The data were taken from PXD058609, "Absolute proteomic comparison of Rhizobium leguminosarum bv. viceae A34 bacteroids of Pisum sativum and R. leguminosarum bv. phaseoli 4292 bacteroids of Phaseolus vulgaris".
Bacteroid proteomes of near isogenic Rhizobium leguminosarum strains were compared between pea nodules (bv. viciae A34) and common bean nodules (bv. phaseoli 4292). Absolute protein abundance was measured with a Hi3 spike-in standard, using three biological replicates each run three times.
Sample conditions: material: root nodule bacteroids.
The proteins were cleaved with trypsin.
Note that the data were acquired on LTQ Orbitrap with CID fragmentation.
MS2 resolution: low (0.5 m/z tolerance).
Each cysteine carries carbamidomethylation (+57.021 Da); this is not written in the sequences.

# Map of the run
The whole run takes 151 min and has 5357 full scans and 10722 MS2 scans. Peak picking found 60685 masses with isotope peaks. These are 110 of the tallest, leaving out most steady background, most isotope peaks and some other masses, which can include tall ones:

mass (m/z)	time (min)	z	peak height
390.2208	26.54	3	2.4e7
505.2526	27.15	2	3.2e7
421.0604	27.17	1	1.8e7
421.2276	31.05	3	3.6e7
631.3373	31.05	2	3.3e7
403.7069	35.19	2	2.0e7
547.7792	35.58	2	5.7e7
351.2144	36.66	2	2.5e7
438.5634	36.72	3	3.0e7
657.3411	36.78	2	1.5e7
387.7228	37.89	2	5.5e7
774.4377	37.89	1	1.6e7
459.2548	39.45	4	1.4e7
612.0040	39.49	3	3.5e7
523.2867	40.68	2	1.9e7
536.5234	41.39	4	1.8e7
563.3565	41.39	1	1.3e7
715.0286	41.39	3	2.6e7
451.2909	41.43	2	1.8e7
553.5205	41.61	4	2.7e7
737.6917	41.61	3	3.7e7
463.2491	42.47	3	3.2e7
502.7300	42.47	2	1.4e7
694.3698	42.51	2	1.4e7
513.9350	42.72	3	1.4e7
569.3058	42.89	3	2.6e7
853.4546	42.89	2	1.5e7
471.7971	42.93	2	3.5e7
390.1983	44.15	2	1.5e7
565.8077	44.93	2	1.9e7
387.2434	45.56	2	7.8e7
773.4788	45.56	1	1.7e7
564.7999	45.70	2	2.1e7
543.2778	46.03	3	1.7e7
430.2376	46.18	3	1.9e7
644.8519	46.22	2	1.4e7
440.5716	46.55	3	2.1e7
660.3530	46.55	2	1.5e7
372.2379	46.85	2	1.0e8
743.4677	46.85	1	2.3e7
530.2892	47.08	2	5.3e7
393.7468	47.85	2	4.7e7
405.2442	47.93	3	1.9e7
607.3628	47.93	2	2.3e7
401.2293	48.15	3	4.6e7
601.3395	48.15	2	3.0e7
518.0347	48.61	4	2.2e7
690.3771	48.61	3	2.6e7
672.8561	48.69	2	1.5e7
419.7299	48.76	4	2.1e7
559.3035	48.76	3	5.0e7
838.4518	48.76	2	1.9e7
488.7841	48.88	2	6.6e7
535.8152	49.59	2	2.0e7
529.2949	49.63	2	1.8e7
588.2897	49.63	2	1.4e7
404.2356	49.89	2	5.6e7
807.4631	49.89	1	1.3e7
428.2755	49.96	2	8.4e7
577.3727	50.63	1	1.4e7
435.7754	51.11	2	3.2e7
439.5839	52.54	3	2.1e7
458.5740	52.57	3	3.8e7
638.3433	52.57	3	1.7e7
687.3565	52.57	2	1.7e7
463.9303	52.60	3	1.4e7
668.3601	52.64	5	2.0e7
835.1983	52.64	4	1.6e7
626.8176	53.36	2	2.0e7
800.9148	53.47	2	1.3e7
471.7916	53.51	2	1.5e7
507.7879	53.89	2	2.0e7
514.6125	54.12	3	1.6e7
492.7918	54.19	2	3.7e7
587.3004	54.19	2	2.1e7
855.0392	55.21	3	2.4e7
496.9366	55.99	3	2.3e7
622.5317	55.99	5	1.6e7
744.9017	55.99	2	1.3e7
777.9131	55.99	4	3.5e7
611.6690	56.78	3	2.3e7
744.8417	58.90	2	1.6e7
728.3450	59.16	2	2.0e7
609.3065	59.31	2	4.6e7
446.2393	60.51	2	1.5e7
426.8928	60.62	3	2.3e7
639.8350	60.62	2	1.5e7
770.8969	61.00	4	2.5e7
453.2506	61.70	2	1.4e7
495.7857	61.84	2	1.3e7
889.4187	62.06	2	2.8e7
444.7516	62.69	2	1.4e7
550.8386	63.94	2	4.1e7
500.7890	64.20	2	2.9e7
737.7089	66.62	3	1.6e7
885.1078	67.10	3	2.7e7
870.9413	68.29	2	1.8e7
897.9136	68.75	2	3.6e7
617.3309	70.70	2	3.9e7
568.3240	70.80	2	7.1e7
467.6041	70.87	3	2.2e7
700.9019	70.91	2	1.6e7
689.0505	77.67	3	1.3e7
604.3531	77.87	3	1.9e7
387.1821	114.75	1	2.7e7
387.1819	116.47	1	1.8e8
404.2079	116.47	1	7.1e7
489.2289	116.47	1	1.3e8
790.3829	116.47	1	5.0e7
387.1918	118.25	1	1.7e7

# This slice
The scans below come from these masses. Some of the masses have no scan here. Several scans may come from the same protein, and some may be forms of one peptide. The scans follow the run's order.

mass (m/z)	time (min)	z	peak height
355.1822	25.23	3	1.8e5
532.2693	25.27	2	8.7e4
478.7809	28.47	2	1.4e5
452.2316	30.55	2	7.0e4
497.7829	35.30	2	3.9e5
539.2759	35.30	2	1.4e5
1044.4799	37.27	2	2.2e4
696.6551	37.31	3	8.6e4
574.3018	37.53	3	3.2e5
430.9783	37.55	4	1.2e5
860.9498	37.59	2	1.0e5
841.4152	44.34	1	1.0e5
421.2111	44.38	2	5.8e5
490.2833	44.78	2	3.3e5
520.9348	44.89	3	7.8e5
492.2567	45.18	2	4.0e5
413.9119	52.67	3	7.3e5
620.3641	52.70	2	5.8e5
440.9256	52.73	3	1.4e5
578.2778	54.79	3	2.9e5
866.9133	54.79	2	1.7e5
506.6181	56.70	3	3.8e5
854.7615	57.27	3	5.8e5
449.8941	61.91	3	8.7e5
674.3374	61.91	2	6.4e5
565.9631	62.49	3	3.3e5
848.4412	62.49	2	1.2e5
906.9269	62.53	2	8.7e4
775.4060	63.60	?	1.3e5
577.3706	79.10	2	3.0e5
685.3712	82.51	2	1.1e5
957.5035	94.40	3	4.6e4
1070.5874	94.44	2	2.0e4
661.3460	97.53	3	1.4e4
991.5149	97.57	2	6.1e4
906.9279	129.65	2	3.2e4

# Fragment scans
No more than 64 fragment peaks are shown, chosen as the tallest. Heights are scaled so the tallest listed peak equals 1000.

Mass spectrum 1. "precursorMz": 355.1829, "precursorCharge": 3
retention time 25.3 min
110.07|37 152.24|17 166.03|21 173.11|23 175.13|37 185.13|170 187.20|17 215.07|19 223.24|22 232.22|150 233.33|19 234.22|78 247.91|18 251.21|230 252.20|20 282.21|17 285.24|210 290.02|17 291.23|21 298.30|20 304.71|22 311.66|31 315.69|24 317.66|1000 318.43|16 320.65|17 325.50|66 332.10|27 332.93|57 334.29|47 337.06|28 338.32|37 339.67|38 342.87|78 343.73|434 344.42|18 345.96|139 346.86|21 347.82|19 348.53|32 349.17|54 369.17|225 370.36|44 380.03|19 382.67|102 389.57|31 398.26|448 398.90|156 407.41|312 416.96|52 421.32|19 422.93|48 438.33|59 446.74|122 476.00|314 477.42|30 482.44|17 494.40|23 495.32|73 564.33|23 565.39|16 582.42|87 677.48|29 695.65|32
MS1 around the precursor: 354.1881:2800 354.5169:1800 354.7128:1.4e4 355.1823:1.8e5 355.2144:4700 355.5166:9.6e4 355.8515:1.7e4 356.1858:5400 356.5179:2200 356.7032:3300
Best match: LHEDSIHGR (very strong, 99%)
Fragment ions:
  110.07 H immonium
  175.13 y1
  223.24 a2
  232.22 y2
  251.21 b2
  285.24 y5++
  317.66 y8+++
  342.87 y6++
  369.17 y3
  370.36 y3 isotope
  398.26 y7-H2O++
  407.41 y7++
  416.96 b7++
  476.00 y8++
  495.32 b4
  564.33 b5-H2O
  582.42 b5

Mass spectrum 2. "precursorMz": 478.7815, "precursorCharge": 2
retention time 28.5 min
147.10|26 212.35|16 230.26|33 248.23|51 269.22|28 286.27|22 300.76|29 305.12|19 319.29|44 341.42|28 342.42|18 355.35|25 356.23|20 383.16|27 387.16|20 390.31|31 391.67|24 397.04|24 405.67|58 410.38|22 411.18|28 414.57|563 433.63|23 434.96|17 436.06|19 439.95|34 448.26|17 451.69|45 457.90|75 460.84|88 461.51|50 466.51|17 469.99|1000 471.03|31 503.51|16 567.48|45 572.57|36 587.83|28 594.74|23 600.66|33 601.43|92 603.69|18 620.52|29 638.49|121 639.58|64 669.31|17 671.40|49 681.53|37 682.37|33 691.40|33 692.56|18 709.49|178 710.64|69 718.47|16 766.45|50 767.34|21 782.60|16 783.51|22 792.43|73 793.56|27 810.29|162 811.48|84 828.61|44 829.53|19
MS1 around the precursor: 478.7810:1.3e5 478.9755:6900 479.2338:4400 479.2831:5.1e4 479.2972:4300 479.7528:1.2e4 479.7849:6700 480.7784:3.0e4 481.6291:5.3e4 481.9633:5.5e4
Best match: ERAPLAATK (very strong, 99%)
Fragment ions:
  147.10 y1
  230.26 y2-H2O
  248.23 y2
  269.22 b2-NH3
  286.27 b2
  300.76 y6++
  319.29 y3
  390.31 y4
  414.57 y8++
  469.99 p-H2O++
  567.48 b5
  620.52 b6-H2O
  638.49 b6
  639.58 b6 isotope
  671.40 y7
  681.53 a7
  691.40 b7-H2O
  692.56 b7-H2O isotope
  709.49 b7
  710.64 b7 isotope
  792.43 b8-H2O

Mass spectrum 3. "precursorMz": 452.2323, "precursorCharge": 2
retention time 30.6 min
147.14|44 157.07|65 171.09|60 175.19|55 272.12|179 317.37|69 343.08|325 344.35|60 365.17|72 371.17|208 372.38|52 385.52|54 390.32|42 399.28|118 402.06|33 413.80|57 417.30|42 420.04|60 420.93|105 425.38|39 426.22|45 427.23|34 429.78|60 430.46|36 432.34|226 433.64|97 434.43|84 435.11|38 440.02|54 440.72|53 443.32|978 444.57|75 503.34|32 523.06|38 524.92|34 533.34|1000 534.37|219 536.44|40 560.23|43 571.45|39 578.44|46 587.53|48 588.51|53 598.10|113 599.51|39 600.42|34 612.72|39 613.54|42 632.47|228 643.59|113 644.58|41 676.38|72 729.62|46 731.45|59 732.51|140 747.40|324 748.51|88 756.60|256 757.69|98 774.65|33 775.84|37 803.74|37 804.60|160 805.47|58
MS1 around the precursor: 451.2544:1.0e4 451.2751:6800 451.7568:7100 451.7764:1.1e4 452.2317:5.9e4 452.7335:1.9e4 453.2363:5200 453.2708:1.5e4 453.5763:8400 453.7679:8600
Best match: VGDVTDAAR (very strong, 99%)
Fragment ions:
  175.19 y1
  272.12 b3
  317.37 y3
  371.17 b4
  432.34 y4
  443.32 p-H2O++
  533.34 y5
  534.37 y5 isotope
  632.47 y6
  747.40 y7
  748.51 y7 isotope
  804.60 y8
  805.47 y8 isotope

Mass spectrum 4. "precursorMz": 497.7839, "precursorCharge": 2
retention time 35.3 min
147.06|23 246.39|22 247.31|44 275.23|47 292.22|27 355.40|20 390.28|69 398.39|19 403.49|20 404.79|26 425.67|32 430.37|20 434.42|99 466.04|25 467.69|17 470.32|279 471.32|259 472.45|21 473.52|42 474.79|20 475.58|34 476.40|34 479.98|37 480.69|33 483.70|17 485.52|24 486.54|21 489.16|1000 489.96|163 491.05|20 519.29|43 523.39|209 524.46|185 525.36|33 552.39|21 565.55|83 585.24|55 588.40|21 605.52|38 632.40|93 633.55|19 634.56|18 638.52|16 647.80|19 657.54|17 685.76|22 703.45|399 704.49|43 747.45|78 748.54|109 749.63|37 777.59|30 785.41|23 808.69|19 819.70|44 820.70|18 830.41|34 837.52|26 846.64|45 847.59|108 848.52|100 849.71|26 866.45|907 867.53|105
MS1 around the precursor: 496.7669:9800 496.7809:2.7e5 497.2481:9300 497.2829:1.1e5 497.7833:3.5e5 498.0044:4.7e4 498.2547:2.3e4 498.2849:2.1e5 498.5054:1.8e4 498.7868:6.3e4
Best match: KYALETAAK (very strong, 99%)
Fragment ions:
  147.06 y1
  275.23 b2-NH3
  292.22 b2
  390.28 y4
  489.16 p-H2O++
  519.29 y5
  588.40 b5-NH3
  632.40 y6
  633.55 y6 isotope
  703.45 y7
  704.49 y7 isotope
  777.59 b7
  830.41 b8-H2O
  866.45 y8
  867.53 y8 isotope

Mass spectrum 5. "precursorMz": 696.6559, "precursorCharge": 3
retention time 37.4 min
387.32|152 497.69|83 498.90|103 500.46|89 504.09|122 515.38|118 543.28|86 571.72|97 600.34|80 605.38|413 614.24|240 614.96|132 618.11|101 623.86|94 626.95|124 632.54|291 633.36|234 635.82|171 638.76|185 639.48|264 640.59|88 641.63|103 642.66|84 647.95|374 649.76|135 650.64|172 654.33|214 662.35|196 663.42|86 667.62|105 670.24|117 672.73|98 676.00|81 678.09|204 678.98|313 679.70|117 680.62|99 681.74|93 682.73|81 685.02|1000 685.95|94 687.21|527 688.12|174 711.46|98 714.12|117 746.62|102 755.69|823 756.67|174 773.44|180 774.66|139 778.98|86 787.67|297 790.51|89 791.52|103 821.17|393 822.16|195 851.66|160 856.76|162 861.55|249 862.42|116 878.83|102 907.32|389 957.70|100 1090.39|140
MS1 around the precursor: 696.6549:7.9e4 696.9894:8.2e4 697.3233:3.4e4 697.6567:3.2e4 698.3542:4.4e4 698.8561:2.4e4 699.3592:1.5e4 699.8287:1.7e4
Best match: SSTTAMHGSTEHAQFKPAAE (very strong, 99%)
Fragment ions:
  387.32 y4
  515.38 y5
  605.38 y17+++ or b12-H2O++
  647.95 b19+++
  662.35 y6
  663.42 y6 isotope
  687.21 y13++
  714.12 b14++
  755.69 y14++
  773.44 b8
  787.67 b15++
  790.51 y7
  821.17 y15++
  851.66 b16++
  856.76 y16++
  861.55 y8
  862.42 y8 isotope
  907.32 y17++
  957.70 y18++
  1090.39 b11

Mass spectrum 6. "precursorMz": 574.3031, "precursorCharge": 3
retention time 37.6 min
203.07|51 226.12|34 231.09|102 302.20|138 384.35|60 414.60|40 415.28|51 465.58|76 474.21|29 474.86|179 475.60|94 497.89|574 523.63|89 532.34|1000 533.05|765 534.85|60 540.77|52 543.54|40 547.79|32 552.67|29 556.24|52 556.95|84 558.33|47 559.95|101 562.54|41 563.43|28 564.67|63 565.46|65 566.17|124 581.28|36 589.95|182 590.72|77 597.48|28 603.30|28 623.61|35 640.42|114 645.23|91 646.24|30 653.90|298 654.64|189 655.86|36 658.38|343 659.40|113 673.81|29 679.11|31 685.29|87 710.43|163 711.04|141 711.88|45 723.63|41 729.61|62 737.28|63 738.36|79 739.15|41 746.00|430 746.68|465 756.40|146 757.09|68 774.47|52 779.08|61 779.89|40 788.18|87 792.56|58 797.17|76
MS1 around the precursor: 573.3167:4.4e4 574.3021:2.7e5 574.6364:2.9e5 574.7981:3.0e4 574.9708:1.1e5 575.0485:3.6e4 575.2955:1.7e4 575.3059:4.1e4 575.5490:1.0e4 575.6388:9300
Best match: TEAIKDDRPQYASVK (very strong, 99%)
Fragment ions:
  231.09 b2
  302.20 b3
  415.28 b4
  474.86 y8++
  497.89 y13+++
  532.34 y9++
  589.95 y10++
  640.42 b6-H2O
  653.90 y11++
  658.38 b6
  710.43 y12++
  746.00 y13++
  788.18 b14++
  792.56 y7

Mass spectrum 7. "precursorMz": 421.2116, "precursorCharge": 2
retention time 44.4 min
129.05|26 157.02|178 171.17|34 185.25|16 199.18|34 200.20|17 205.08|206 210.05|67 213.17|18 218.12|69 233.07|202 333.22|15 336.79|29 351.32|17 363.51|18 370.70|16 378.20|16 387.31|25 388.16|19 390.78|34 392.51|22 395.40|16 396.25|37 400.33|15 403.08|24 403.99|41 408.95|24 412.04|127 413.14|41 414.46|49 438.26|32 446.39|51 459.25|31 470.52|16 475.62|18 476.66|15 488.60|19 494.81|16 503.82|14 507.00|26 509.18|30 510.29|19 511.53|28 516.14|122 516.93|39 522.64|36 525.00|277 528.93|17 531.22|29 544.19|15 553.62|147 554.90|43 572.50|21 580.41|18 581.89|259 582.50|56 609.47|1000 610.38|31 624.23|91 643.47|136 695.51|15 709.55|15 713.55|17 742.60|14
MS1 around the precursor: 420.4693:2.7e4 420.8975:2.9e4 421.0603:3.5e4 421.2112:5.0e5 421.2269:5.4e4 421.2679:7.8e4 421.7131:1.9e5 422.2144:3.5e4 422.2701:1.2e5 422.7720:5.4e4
Best match: TMYLDAK (very strong, 99%)
Fragment ions:
  129.05 y1-H2O
  205.08 a2
  218.12 y2
  233.07 b2
  396.25 b3
  412.04 p-H2O++
  446.39 y4
  509.18 b4
  609.47 y5
  610.38 y5 isotope
  624.23 b5

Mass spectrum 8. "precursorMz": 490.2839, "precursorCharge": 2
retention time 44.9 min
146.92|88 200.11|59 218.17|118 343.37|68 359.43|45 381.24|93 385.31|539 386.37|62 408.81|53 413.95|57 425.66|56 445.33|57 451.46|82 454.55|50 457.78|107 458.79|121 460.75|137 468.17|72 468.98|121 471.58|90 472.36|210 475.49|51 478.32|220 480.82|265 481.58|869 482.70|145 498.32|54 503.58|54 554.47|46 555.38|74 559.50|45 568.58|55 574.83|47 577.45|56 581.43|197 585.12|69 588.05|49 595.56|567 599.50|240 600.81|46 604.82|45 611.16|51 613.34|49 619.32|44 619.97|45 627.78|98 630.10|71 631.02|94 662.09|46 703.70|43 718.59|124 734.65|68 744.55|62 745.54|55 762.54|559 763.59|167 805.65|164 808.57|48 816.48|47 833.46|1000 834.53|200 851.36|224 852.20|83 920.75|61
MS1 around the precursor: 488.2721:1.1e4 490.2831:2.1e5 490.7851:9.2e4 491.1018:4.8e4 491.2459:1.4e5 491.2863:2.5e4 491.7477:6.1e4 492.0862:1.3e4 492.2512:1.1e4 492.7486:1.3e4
Best match: RIDLTYAK (very strong, 99%)
Fragment ions:
  218.17 y2
  381.24 y3
  385.31 b3
  386.37 b3 isotope
  481.58 p-H2O++
  498.32 b4
  577.45 y5-H2O
  581.43 b5-H2O
  595.56 y5
  599.50 b5
  744.55 b6-H2O
  762.54 b6
  763.59 b6 isotope
  816.48 b7-NH3
  833.46 b7
  834.53 b7 isotope

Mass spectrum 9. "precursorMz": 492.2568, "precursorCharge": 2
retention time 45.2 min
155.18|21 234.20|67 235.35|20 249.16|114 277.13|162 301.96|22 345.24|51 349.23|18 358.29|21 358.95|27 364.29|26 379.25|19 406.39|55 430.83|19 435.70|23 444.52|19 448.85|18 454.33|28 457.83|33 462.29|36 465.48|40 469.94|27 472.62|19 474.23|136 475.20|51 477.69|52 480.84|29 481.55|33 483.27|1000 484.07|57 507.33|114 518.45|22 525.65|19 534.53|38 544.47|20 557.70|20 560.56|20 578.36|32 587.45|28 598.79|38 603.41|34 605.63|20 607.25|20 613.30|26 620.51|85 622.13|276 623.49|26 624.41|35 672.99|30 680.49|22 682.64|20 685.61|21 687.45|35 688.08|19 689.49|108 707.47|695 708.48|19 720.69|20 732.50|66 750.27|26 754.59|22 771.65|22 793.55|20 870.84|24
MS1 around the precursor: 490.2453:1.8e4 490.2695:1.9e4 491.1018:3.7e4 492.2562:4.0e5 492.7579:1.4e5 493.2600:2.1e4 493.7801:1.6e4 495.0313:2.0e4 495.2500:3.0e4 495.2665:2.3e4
Best match: LYSITGDSK (very strong, 99%)
Fragment ions:
  234.20 y2
  249.16 a2
  277.13 b2
  364.29 b3
  406.39 y4
  483.27 p-H2O++
  507.33 y5
  578.36 b5
  603.41 y6-NH3
  620.51 y6
  689.49 y7-H2O
  707.47 y7
  708.48 y7 isotope
  732.50 b7-H2O

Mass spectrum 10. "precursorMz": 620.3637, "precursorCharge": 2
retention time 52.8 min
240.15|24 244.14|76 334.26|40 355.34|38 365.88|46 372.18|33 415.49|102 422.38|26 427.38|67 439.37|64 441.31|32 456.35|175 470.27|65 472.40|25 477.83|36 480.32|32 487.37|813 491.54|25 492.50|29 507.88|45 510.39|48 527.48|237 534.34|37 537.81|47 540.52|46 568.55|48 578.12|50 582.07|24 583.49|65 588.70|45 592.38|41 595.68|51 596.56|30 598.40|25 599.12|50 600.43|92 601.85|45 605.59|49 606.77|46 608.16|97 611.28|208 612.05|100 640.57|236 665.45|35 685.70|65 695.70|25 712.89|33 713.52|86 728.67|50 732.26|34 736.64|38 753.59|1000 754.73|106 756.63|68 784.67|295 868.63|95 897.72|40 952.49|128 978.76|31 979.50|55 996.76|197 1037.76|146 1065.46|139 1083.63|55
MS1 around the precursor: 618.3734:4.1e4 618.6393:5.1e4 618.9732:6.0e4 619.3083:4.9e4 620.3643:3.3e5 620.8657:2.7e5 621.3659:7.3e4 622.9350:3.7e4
Best match: SRQDLIAPALR (very strong, 99%)
Fragment ions:
  355.34 b3-NH3
  439.37 y4-NH3
  456.35 y4
  470.27 b4-NH3
  487.37 b4
  510.39 y5-NH3
  527.48 y5
  583.49 b5-NH3
  600.43 b5
  611.28 p-H2O++
  640.57 y6
  713.52 b6
  736.64 y7-NH3
  753.59 y7
  754.73 y7 isotope
  784.67 b7
  868.63 y8
  952.49 b9
  978.76 y9-H2O
  996.76 y9
  1037.76 a10

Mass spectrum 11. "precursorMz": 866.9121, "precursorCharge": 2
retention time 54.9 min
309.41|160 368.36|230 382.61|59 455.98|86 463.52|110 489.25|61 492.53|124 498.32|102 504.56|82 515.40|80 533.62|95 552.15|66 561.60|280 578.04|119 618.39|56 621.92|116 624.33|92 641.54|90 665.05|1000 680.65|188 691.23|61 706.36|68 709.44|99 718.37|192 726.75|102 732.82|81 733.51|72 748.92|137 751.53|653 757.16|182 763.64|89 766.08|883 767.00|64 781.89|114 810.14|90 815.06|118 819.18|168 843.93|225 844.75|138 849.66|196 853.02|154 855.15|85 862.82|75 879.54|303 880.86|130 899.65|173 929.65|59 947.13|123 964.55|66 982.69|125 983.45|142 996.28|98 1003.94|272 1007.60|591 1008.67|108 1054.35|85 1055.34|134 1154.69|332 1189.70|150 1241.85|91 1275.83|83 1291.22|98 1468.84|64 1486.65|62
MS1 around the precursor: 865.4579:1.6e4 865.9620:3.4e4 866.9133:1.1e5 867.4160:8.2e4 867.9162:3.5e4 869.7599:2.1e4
Best match: SDSDSSFKQATSFVAR (very strong, 98%)
Fragment ions:
  492.53 y4
  504.56 y9++
  578.04 y10++ or b11++
  665.05 y12++
  680.65 y6
  733.51 y7-H2O
  751.53 y7
  766.08 y14++
  879.54 y8
  964.55 b9-H2O
  982.69 b9
  1007.60 y9
  1008.67 y9 isotope
  1154.69 y10
  1241.85 y11

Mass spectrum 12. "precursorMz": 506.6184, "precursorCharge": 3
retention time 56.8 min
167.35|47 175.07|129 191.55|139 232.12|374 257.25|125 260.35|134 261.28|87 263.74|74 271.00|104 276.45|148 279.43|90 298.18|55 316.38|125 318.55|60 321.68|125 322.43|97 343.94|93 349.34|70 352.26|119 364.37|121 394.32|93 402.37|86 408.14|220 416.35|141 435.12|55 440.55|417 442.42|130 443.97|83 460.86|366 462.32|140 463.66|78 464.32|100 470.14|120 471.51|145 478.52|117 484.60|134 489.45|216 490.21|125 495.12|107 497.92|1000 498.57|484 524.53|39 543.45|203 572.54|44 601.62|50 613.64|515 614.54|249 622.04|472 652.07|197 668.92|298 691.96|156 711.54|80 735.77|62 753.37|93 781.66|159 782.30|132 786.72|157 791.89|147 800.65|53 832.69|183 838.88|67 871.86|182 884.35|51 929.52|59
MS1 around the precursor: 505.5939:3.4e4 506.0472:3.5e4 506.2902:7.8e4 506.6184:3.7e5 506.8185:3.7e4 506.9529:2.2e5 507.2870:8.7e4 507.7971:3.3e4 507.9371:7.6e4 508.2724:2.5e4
Best match: unassigned

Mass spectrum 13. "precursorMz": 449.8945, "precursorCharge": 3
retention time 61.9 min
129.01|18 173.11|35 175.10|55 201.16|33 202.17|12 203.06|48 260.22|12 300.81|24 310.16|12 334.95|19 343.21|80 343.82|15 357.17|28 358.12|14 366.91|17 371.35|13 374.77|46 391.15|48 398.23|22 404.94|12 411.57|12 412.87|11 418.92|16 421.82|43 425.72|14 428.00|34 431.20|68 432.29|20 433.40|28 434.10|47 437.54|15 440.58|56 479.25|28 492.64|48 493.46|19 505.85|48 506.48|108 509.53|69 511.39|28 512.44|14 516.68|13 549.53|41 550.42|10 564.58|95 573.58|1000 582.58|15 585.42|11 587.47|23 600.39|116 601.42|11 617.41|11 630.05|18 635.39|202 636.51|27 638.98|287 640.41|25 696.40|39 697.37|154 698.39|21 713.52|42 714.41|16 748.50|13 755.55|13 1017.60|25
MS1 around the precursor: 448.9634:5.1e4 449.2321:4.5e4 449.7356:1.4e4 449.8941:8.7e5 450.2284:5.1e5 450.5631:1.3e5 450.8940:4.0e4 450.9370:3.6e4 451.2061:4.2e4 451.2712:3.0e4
Best match: AMKPGDIEDMIK (very strong, 99%)
Fragment ions:
  175.10 a2
  203.06 b2
  300.81 b6++
  357.17 b7++
  374.77 y6++
  391.15 y3
  421.82 b8++
  479.25 b9++
  506.48 y4
  509.53 y9++
  564.58 y10-H2O++
  573.58 y10++
  600.39 b6
  601.42 b6 isotope
  635.39 y5
  636.51 y5 isotope
  638.98 y11++
  696.40 b7-NH3
  713.52 b7
  714.41 b7 isotope
  1017.60 y9

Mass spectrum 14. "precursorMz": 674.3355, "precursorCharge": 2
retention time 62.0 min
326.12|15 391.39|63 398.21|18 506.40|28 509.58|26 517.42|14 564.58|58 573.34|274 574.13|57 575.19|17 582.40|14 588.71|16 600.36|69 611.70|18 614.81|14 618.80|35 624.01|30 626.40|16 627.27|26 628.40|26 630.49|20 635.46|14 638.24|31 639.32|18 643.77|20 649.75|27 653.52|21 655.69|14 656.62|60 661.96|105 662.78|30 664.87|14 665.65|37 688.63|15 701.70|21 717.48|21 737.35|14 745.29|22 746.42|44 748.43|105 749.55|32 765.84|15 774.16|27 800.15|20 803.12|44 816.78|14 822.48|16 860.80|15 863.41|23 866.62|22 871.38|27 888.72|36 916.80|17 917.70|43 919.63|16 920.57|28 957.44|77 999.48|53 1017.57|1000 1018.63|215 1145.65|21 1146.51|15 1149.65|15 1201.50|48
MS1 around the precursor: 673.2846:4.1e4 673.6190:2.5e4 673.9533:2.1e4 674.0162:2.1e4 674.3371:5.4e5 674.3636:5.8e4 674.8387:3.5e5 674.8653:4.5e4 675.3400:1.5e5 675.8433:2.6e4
Same neutral mass as scan 13, in a different charge state and at about the same time. Shared peaks include that scan's b6, y3, y4, y9 and y10++.
Best match: AMKPGDIEDMIK (very strong, 99%)
Fragment ions:
  391.39 y3
  506.40 y4
  573.34 y10++
  600.36 b6
  748.43 y6
  749.55 y6 isotope
  863.41 y7
  920.57 y8
  957.44 b9
  999.48 y9-H2O
  1017.57 y9
  1018.63 y9 isotope
  1145.65 y10
  1146.51 y10 isotope
  1201.50 b11

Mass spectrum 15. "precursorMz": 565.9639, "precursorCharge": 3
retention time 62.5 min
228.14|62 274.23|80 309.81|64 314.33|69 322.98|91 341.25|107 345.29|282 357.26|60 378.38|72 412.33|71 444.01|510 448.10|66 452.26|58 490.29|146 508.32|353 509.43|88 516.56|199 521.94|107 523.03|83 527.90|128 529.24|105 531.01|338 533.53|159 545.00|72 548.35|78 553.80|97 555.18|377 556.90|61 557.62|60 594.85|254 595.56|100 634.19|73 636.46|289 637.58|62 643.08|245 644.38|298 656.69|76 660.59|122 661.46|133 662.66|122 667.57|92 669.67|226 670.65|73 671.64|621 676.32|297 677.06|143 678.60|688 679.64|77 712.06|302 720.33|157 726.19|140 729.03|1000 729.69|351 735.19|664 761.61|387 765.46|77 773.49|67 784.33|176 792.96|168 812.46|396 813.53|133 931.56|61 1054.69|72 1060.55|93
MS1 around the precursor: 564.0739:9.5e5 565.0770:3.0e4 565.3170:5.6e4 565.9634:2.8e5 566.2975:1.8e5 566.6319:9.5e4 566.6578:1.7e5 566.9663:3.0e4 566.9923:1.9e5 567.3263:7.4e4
Best match: GGILAKEDFEQYAVR (very strong, 99%)
Fragment ions:
  228.14 b3
  274.23 y2
  341.25 b4
  345.29 y3
  412.33 b5
  490.29 y4-H2O or y12+++
  508.32 y4
  509.43 y4 isotope
  521.94 b10-H2O++
  531.01 b10++
  594.85 b11++
  636.46 y5
  637.58 y5 isotope
  643.08 y10++
  667.57 b12-H2O++
  676.32 b12++
  678.60 y11++
  712.06 b13++
  735.19 y12++
  761.61 b14++
  765.46 y6
  784.33 b8
  931.56 b9
  1060.55 b10

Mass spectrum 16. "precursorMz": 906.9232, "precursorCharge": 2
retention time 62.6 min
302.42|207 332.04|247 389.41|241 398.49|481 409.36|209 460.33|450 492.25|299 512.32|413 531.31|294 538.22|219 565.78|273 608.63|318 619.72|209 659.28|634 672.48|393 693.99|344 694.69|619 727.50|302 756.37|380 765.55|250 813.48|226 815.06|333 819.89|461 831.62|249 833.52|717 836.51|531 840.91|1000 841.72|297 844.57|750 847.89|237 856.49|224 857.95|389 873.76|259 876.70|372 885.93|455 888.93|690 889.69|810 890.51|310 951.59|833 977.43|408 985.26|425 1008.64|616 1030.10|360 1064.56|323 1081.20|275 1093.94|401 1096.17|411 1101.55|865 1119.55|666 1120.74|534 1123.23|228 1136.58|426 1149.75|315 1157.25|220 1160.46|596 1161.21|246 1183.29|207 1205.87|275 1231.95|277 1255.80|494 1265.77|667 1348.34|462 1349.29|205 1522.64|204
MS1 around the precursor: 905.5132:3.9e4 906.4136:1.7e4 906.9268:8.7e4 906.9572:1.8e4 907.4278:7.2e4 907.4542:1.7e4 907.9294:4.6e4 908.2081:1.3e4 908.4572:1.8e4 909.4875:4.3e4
Best match: EGFTLEQGDAASFAGNAK (very strong, 99%)
Fragment ions:
  389.41 y4
  460.33 y5
  531.31 b5-NH3
  765.55 y8
  836.51 y9
  844.57 b8-H2O
  951.59 y10
  977.43 b9
  1008.64 y11
  1101.55 b11-H2O
  1119.55 b11
  1120.74 b11 isotope
  1136.58 y12
  1265.77 y13

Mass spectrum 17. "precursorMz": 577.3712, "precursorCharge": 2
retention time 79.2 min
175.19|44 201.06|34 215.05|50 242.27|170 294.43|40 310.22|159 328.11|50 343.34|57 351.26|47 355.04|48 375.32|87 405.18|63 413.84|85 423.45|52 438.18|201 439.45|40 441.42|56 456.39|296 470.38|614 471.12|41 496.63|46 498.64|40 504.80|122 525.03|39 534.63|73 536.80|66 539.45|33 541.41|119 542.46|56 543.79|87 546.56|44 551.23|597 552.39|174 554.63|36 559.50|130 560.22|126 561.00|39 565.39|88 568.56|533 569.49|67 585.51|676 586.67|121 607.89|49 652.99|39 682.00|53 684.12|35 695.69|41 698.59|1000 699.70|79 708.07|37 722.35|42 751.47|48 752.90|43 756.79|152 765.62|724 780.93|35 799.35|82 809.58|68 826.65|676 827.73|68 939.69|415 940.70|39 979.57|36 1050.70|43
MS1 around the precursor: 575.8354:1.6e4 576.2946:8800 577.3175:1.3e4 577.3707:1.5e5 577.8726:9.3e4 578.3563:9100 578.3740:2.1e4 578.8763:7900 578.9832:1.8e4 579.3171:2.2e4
Best match: LTLQLPLTVR (very strong, 99%)
Fragment ions:
  175.19 y1
  310.22 b3-H2O
  375.32 y3
  413.84 y7++
  439.45 b4-NH3
  456.39 b4
  470.38 y8++ or y4-H2O
  568.56 p-H2O++
  585.51 y5
  586.67 y5 isotope
  698.59 y6
  699.70 y6 isotope
  809.58 y7-NH3
  826.65 y7
  827.73 y7 isotope
  939.69 y8
  940.70 y8 isotope
  979.57 b9

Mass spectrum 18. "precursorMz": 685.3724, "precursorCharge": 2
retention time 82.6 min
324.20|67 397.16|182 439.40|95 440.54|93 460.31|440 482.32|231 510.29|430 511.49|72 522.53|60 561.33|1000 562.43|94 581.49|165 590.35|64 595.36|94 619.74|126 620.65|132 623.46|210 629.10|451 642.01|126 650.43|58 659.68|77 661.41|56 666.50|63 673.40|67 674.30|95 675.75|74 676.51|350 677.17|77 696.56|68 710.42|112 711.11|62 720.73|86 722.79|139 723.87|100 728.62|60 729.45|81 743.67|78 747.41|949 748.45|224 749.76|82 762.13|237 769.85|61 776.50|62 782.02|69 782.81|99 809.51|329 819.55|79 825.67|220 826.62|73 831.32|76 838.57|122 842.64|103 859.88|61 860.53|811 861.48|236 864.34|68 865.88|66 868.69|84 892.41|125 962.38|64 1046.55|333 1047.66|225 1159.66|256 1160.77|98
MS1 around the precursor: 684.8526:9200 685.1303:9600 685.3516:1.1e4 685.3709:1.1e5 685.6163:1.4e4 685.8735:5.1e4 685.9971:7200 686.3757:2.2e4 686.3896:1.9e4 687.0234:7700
Best match: IPLWLADTPMGR (weak, 50%); IPIWLADTPMGR (weak, 50%)
Fragment ions (top candidate):
  324.20 b3
  460.31 y4
  482.32 a4
  510.29 b4
  561.33 y5
  562.43 y5 isotope
  595.36 a5
  623.46 b5
  629.10 y11++
  666.50 a6
  747.41 y7
  748.45 y7 isotope
  809.51 b7
  860.53 y8
  861.48 y8 isotope
  1046.55 y9
  1047.66 y9 isotope
  1159.66 y10
  1160.77 y10 isotope

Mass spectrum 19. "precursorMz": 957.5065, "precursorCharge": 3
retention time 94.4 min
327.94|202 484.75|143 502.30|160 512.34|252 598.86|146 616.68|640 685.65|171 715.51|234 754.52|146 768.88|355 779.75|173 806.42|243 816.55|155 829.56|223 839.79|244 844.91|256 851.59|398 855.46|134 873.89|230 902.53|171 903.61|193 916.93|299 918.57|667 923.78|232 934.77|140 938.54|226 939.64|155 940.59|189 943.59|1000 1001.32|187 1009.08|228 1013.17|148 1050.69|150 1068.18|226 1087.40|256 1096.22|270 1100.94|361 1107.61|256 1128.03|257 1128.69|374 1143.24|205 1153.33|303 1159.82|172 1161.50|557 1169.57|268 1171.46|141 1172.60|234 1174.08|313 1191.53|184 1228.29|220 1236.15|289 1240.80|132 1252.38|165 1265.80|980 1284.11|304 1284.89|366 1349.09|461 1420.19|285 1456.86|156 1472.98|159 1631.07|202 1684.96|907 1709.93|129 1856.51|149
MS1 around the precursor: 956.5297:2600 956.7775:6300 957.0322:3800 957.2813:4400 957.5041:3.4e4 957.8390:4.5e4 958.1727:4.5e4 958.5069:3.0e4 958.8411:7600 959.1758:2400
Best match: LVQPGFPIVAFAPDDAAFANNVQALER (strong, 90%)
Fragment ions:
  616.68 y5 or y11++
  715.51 y6
  829.56 y7
  851.59 y16++
  855.46 b17++
  943.59 y8
  1128.03 b22++
  1161.50 y10
  1169.57 b11
  1240.80 b12
  1265.80 y24++
  1284.11 b25++
  1349.09 b26++
  1709.93 b17

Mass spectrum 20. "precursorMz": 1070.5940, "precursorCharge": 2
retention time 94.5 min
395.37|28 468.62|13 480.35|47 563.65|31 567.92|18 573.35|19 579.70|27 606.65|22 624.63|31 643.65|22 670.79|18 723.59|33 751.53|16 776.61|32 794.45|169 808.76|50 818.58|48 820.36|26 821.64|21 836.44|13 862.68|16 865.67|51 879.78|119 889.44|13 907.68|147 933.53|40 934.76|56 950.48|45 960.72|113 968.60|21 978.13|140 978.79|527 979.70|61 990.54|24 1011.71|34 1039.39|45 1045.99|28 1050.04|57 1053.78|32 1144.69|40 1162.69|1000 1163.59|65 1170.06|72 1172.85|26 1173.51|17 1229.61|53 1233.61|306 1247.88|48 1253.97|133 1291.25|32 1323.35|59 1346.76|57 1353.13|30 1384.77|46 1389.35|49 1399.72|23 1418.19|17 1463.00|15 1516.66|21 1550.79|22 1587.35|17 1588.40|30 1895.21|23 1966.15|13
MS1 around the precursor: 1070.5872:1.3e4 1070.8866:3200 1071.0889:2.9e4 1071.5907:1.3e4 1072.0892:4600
Best match: GIGVLLAGIIAPPNMGADYAAR (strong, 90%)
Fragment ions:
  480.35 y4
  624.63 b7
  723.59 y7
  776.61 b9-H2O
  794.45 y16++ or b9
  836.44 y8-H2O
  879.78 a10
  907.68 b10
  950.48 y9-H2O
  960.72 b11-H2O
  968.60 y9
  978.79 b11
  979.70 b11 isotope
  1144.69 y11-H2O
  1162.69 y11
  1163.59 y11 isotope
  1172.85 b13
  1233.61 y12
  1346.76 y13
  1966.15 b21

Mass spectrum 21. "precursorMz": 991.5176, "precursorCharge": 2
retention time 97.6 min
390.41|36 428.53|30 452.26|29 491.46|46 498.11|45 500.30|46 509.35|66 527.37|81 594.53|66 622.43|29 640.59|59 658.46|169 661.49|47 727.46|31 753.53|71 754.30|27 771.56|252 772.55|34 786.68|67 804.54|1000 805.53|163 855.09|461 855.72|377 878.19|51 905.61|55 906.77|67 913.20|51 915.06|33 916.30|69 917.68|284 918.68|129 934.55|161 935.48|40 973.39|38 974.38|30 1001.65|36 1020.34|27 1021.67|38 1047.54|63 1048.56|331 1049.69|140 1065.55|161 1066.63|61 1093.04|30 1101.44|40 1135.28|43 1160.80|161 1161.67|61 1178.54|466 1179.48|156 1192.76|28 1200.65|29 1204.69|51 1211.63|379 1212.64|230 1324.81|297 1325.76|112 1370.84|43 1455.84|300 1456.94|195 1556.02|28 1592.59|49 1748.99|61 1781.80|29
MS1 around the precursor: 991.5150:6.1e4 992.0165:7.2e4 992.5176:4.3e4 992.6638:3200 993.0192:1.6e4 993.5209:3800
Best match: GTDPGVMIYMLPLGFGVSK (very strong, 99%)
Fragment ions:
  390.41 y4
  509.35 b6-H2O
  527.37 b6
  594.53 y6
  658.46 b7
  753.53 b8-H2O
  771.56 b8
  772.55 b8 isotope
  804.54 y8
  805.53 y8 isotope
  855.09 y16++
  917.68 y9
  918.68 y9 isotope
  934.55 b9
  935.48 b9 isotope
  1047.54 b10-H2O
  1048.56 y10
  1049.69 y10 isotope
  1065.55 b10
  1066.63 b10 isotope
  1160.80 b11-H2O
  1161.67 b11-H2O isotope
  1178.54 b11
  1179.48 b11 isotope
  1211.63 y11
  1212.64 y11 isotope
  1324.81 y12
  1325.76 y12 isotope
  1370.84 b13-H2O
  1455.84 y13
  1456.94 y13 isotope
  1748.99 b17

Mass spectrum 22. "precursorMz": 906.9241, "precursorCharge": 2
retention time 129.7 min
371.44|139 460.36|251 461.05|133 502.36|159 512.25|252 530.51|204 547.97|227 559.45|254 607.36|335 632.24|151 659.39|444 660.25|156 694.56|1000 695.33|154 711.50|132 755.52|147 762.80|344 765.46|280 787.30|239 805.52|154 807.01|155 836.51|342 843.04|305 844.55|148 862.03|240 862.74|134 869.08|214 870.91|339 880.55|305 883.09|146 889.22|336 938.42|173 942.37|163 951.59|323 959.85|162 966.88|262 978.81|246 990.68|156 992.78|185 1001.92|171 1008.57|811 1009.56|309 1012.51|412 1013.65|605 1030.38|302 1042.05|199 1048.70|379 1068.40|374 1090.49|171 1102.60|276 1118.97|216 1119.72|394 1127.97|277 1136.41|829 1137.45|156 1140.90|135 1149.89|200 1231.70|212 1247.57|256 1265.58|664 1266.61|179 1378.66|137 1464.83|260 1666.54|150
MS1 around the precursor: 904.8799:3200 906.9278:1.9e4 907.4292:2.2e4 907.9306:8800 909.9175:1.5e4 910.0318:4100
Same precursor as scan 16, but 67 min later. Recurring here: scan 16's b11, y5, y8, y9, y10, y11, y12 and y13.
Best match: EGFTLEQGDAASFAGNAK (very strong, 99%)
Fragment ions:
  460.36 y5
  530.51 b5-H2O
  607.36 y6
  659.39 b6-H2O
  660.25 b6-H2O isotope
  694.56 y7
  765.46 y8
  787.30 b7-H2O
  805.52 b7
  836.51 y9
  844.55 b8-H2O
  951.59 y10
  1008.57 y11
  1009.56 y11 isotope
  1048.70 b10
  1102.60 b11-NH3
  1119.72 b11
  1136.41 y12
  1137.45 y12 isotope
  1247.57 y13-H2O
  1265.58 y13
  1266.61 y13 isotope
  1378.66 y14
  1464.83 b15-NH3

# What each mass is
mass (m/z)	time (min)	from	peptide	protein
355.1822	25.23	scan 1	LHEDSIHGR	Alpha-L-arabinofuranosidase B arabinose-binding domain-containing protein (V7AEM7)
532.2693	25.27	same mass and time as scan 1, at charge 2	LHEDSIHGR	Alpha-L-arabinofuranosidase B arabinose-binding domain-containing protein (V7AEM7)
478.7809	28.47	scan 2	ERAPLAATK	ggt
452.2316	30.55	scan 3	VGDVTDAAR	3-oxoacyl-ACP reductase (A0A154IHU7)
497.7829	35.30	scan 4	KYALETAAK	ggt
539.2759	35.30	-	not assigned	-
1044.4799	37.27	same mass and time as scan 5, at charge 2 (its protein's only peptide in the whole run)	SSTTAMHGSTEHAQFKPAAE	Isocitrate lyase (A0A179BGL0) (rests on one peptide)
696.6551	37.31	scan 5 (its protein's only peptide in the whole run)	SSTTAMHGSTEHAQFKPAAE	Isocitrate lyase (A0A179BGL0) (rests on one peptide)
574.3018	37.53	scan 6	TEAIKDDRPQYASVK	Alpha-L-arabinofuranosidase B arabinose-binding domain-containing protein (V7AEM7)
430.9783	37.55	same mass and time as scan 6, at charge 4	TEAIKDDRPQYASVK	Alpha-L-arabinofuranosidase B arabinose-binding domain-containing protein (V7AEM7)
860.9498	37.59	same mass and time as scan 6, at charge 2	TEAIKDDRPQYASVK	Alpha-L-arabinofuranosidase B arabinose-binding domain-containing protein (V7AEM7)
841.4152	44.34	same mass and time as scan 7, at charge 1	TMYLDAK	ggt
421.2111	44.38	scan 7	TMYLDAK	ggt
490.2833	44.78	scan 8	RIDLTYAK	Phytanoyl-CoA dioxygenase (PhyH) family protein (A0A2Z4YIZ1)
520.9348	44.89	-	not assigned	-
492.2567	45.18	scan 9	LYSITGDSK	Alpha-L-arabinofuranosidase B arabinose-binding domain-containing protein (V7AEM7)
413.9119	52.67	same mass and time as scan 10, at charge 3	SRQDLIAPALR	ggt
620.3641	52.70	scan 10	SRQDLIAPALR	ggt
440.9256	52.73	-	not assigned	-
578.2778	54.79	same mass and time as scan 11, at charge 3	SDSDSSFKQATSFVAR	Alpha-L-arabinofuranosidase B arabinose-binding domain-containing protein (V7AEM7)
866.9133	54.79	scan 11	SDSDSSFKQATSFVAR	Alpha-L-arabinofuranosidase B arabinose-binding domain-containing protein (V7AEM7)
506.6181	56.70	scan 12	not assigned	-
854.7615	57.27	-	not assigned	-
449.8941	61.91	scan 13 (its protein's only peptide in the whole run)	AMKPGDIEDMIK	Transcriptional regulator (A0A179BUY1) (rests on one peptide)
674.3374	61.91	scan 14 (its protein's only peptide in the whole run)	AMKPGDIEDMIK	Transcriptional regulator (A0A179BUY1) (rests on one peptide)
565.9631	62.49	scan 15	GGILAKEDFEQYAVR	ggt
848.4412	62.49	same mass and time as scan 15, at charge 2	GGILAKEDFEQYAVR	ggt
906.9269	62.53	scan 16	EGFTLEQGDAASFAGNAK	ggt
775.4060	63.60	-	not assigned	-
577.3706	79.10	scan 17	LTLQLPLTVR	Alpha-L-arabinofuranosidase B arabinose-binding domain-containing protein (V7AEM7)
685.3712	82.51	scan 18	IPLWLADTPMGR (I or L uncertain)	3-oxoacyl-ACP reductase (A0A154IHU7)
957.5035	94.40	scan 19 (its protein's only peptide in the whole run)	LVQPGFPIVAFAPDDAAFANNVQALER	SIS domain-containing protein (A0A7K3VPC2) (rests on one peptide)
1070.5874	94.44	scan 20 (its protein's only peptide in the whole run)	GIGVLLAGIIAPPNMGADYAAR	GDSL-like Lipase/Acylhydrolase family protein (A0A2Z4YIP5) (rests on one peptide)
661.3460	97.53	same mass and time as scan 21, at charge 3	GTDPGVMIYMLPLGFGVSK	Alpha-L-arabinofuranosidase B arabinose-binding domain-containing protein (V7AEM7)
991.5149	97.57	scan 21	GTDPGVMIYMLPLGFGVSK	Alpha-L-arabinofuranosidase B arabinose-binding domain-containing protein (V7AEM7)
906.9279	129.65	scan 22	EGFTLEQGDAASFAGNAK	ggt

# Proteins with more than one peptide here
- Scans 1, 6, 9, 11, 17 and 21: 6 peptides of Alpha-L-arabinofuranosidase B arabinose-binding domain-containing protein (PHAVU_011G057800g, V7AEM7, Phaseolus vulgaris). These scans cover residues 109-117, 296-304, 441-459, 594-618 and 794-809 of its 850 residues.
- Scans 2, 4, 7, 10, 15, 16 and 22: 6 peptides of Glutathione hydrolase proenzyme (ggt, A0A2Z4YGT7). These scans cover residues 101-116, 151-161, 165-182, 245-259 and 344-352 of its 578 residues.
- Scans 3 and 18: 2 peptides of 3-oxoacyl-ACP reductase (A4A59_19700, A0A154IHU7). These scans cover residues 65-73 and 210-221 of its 257 residues.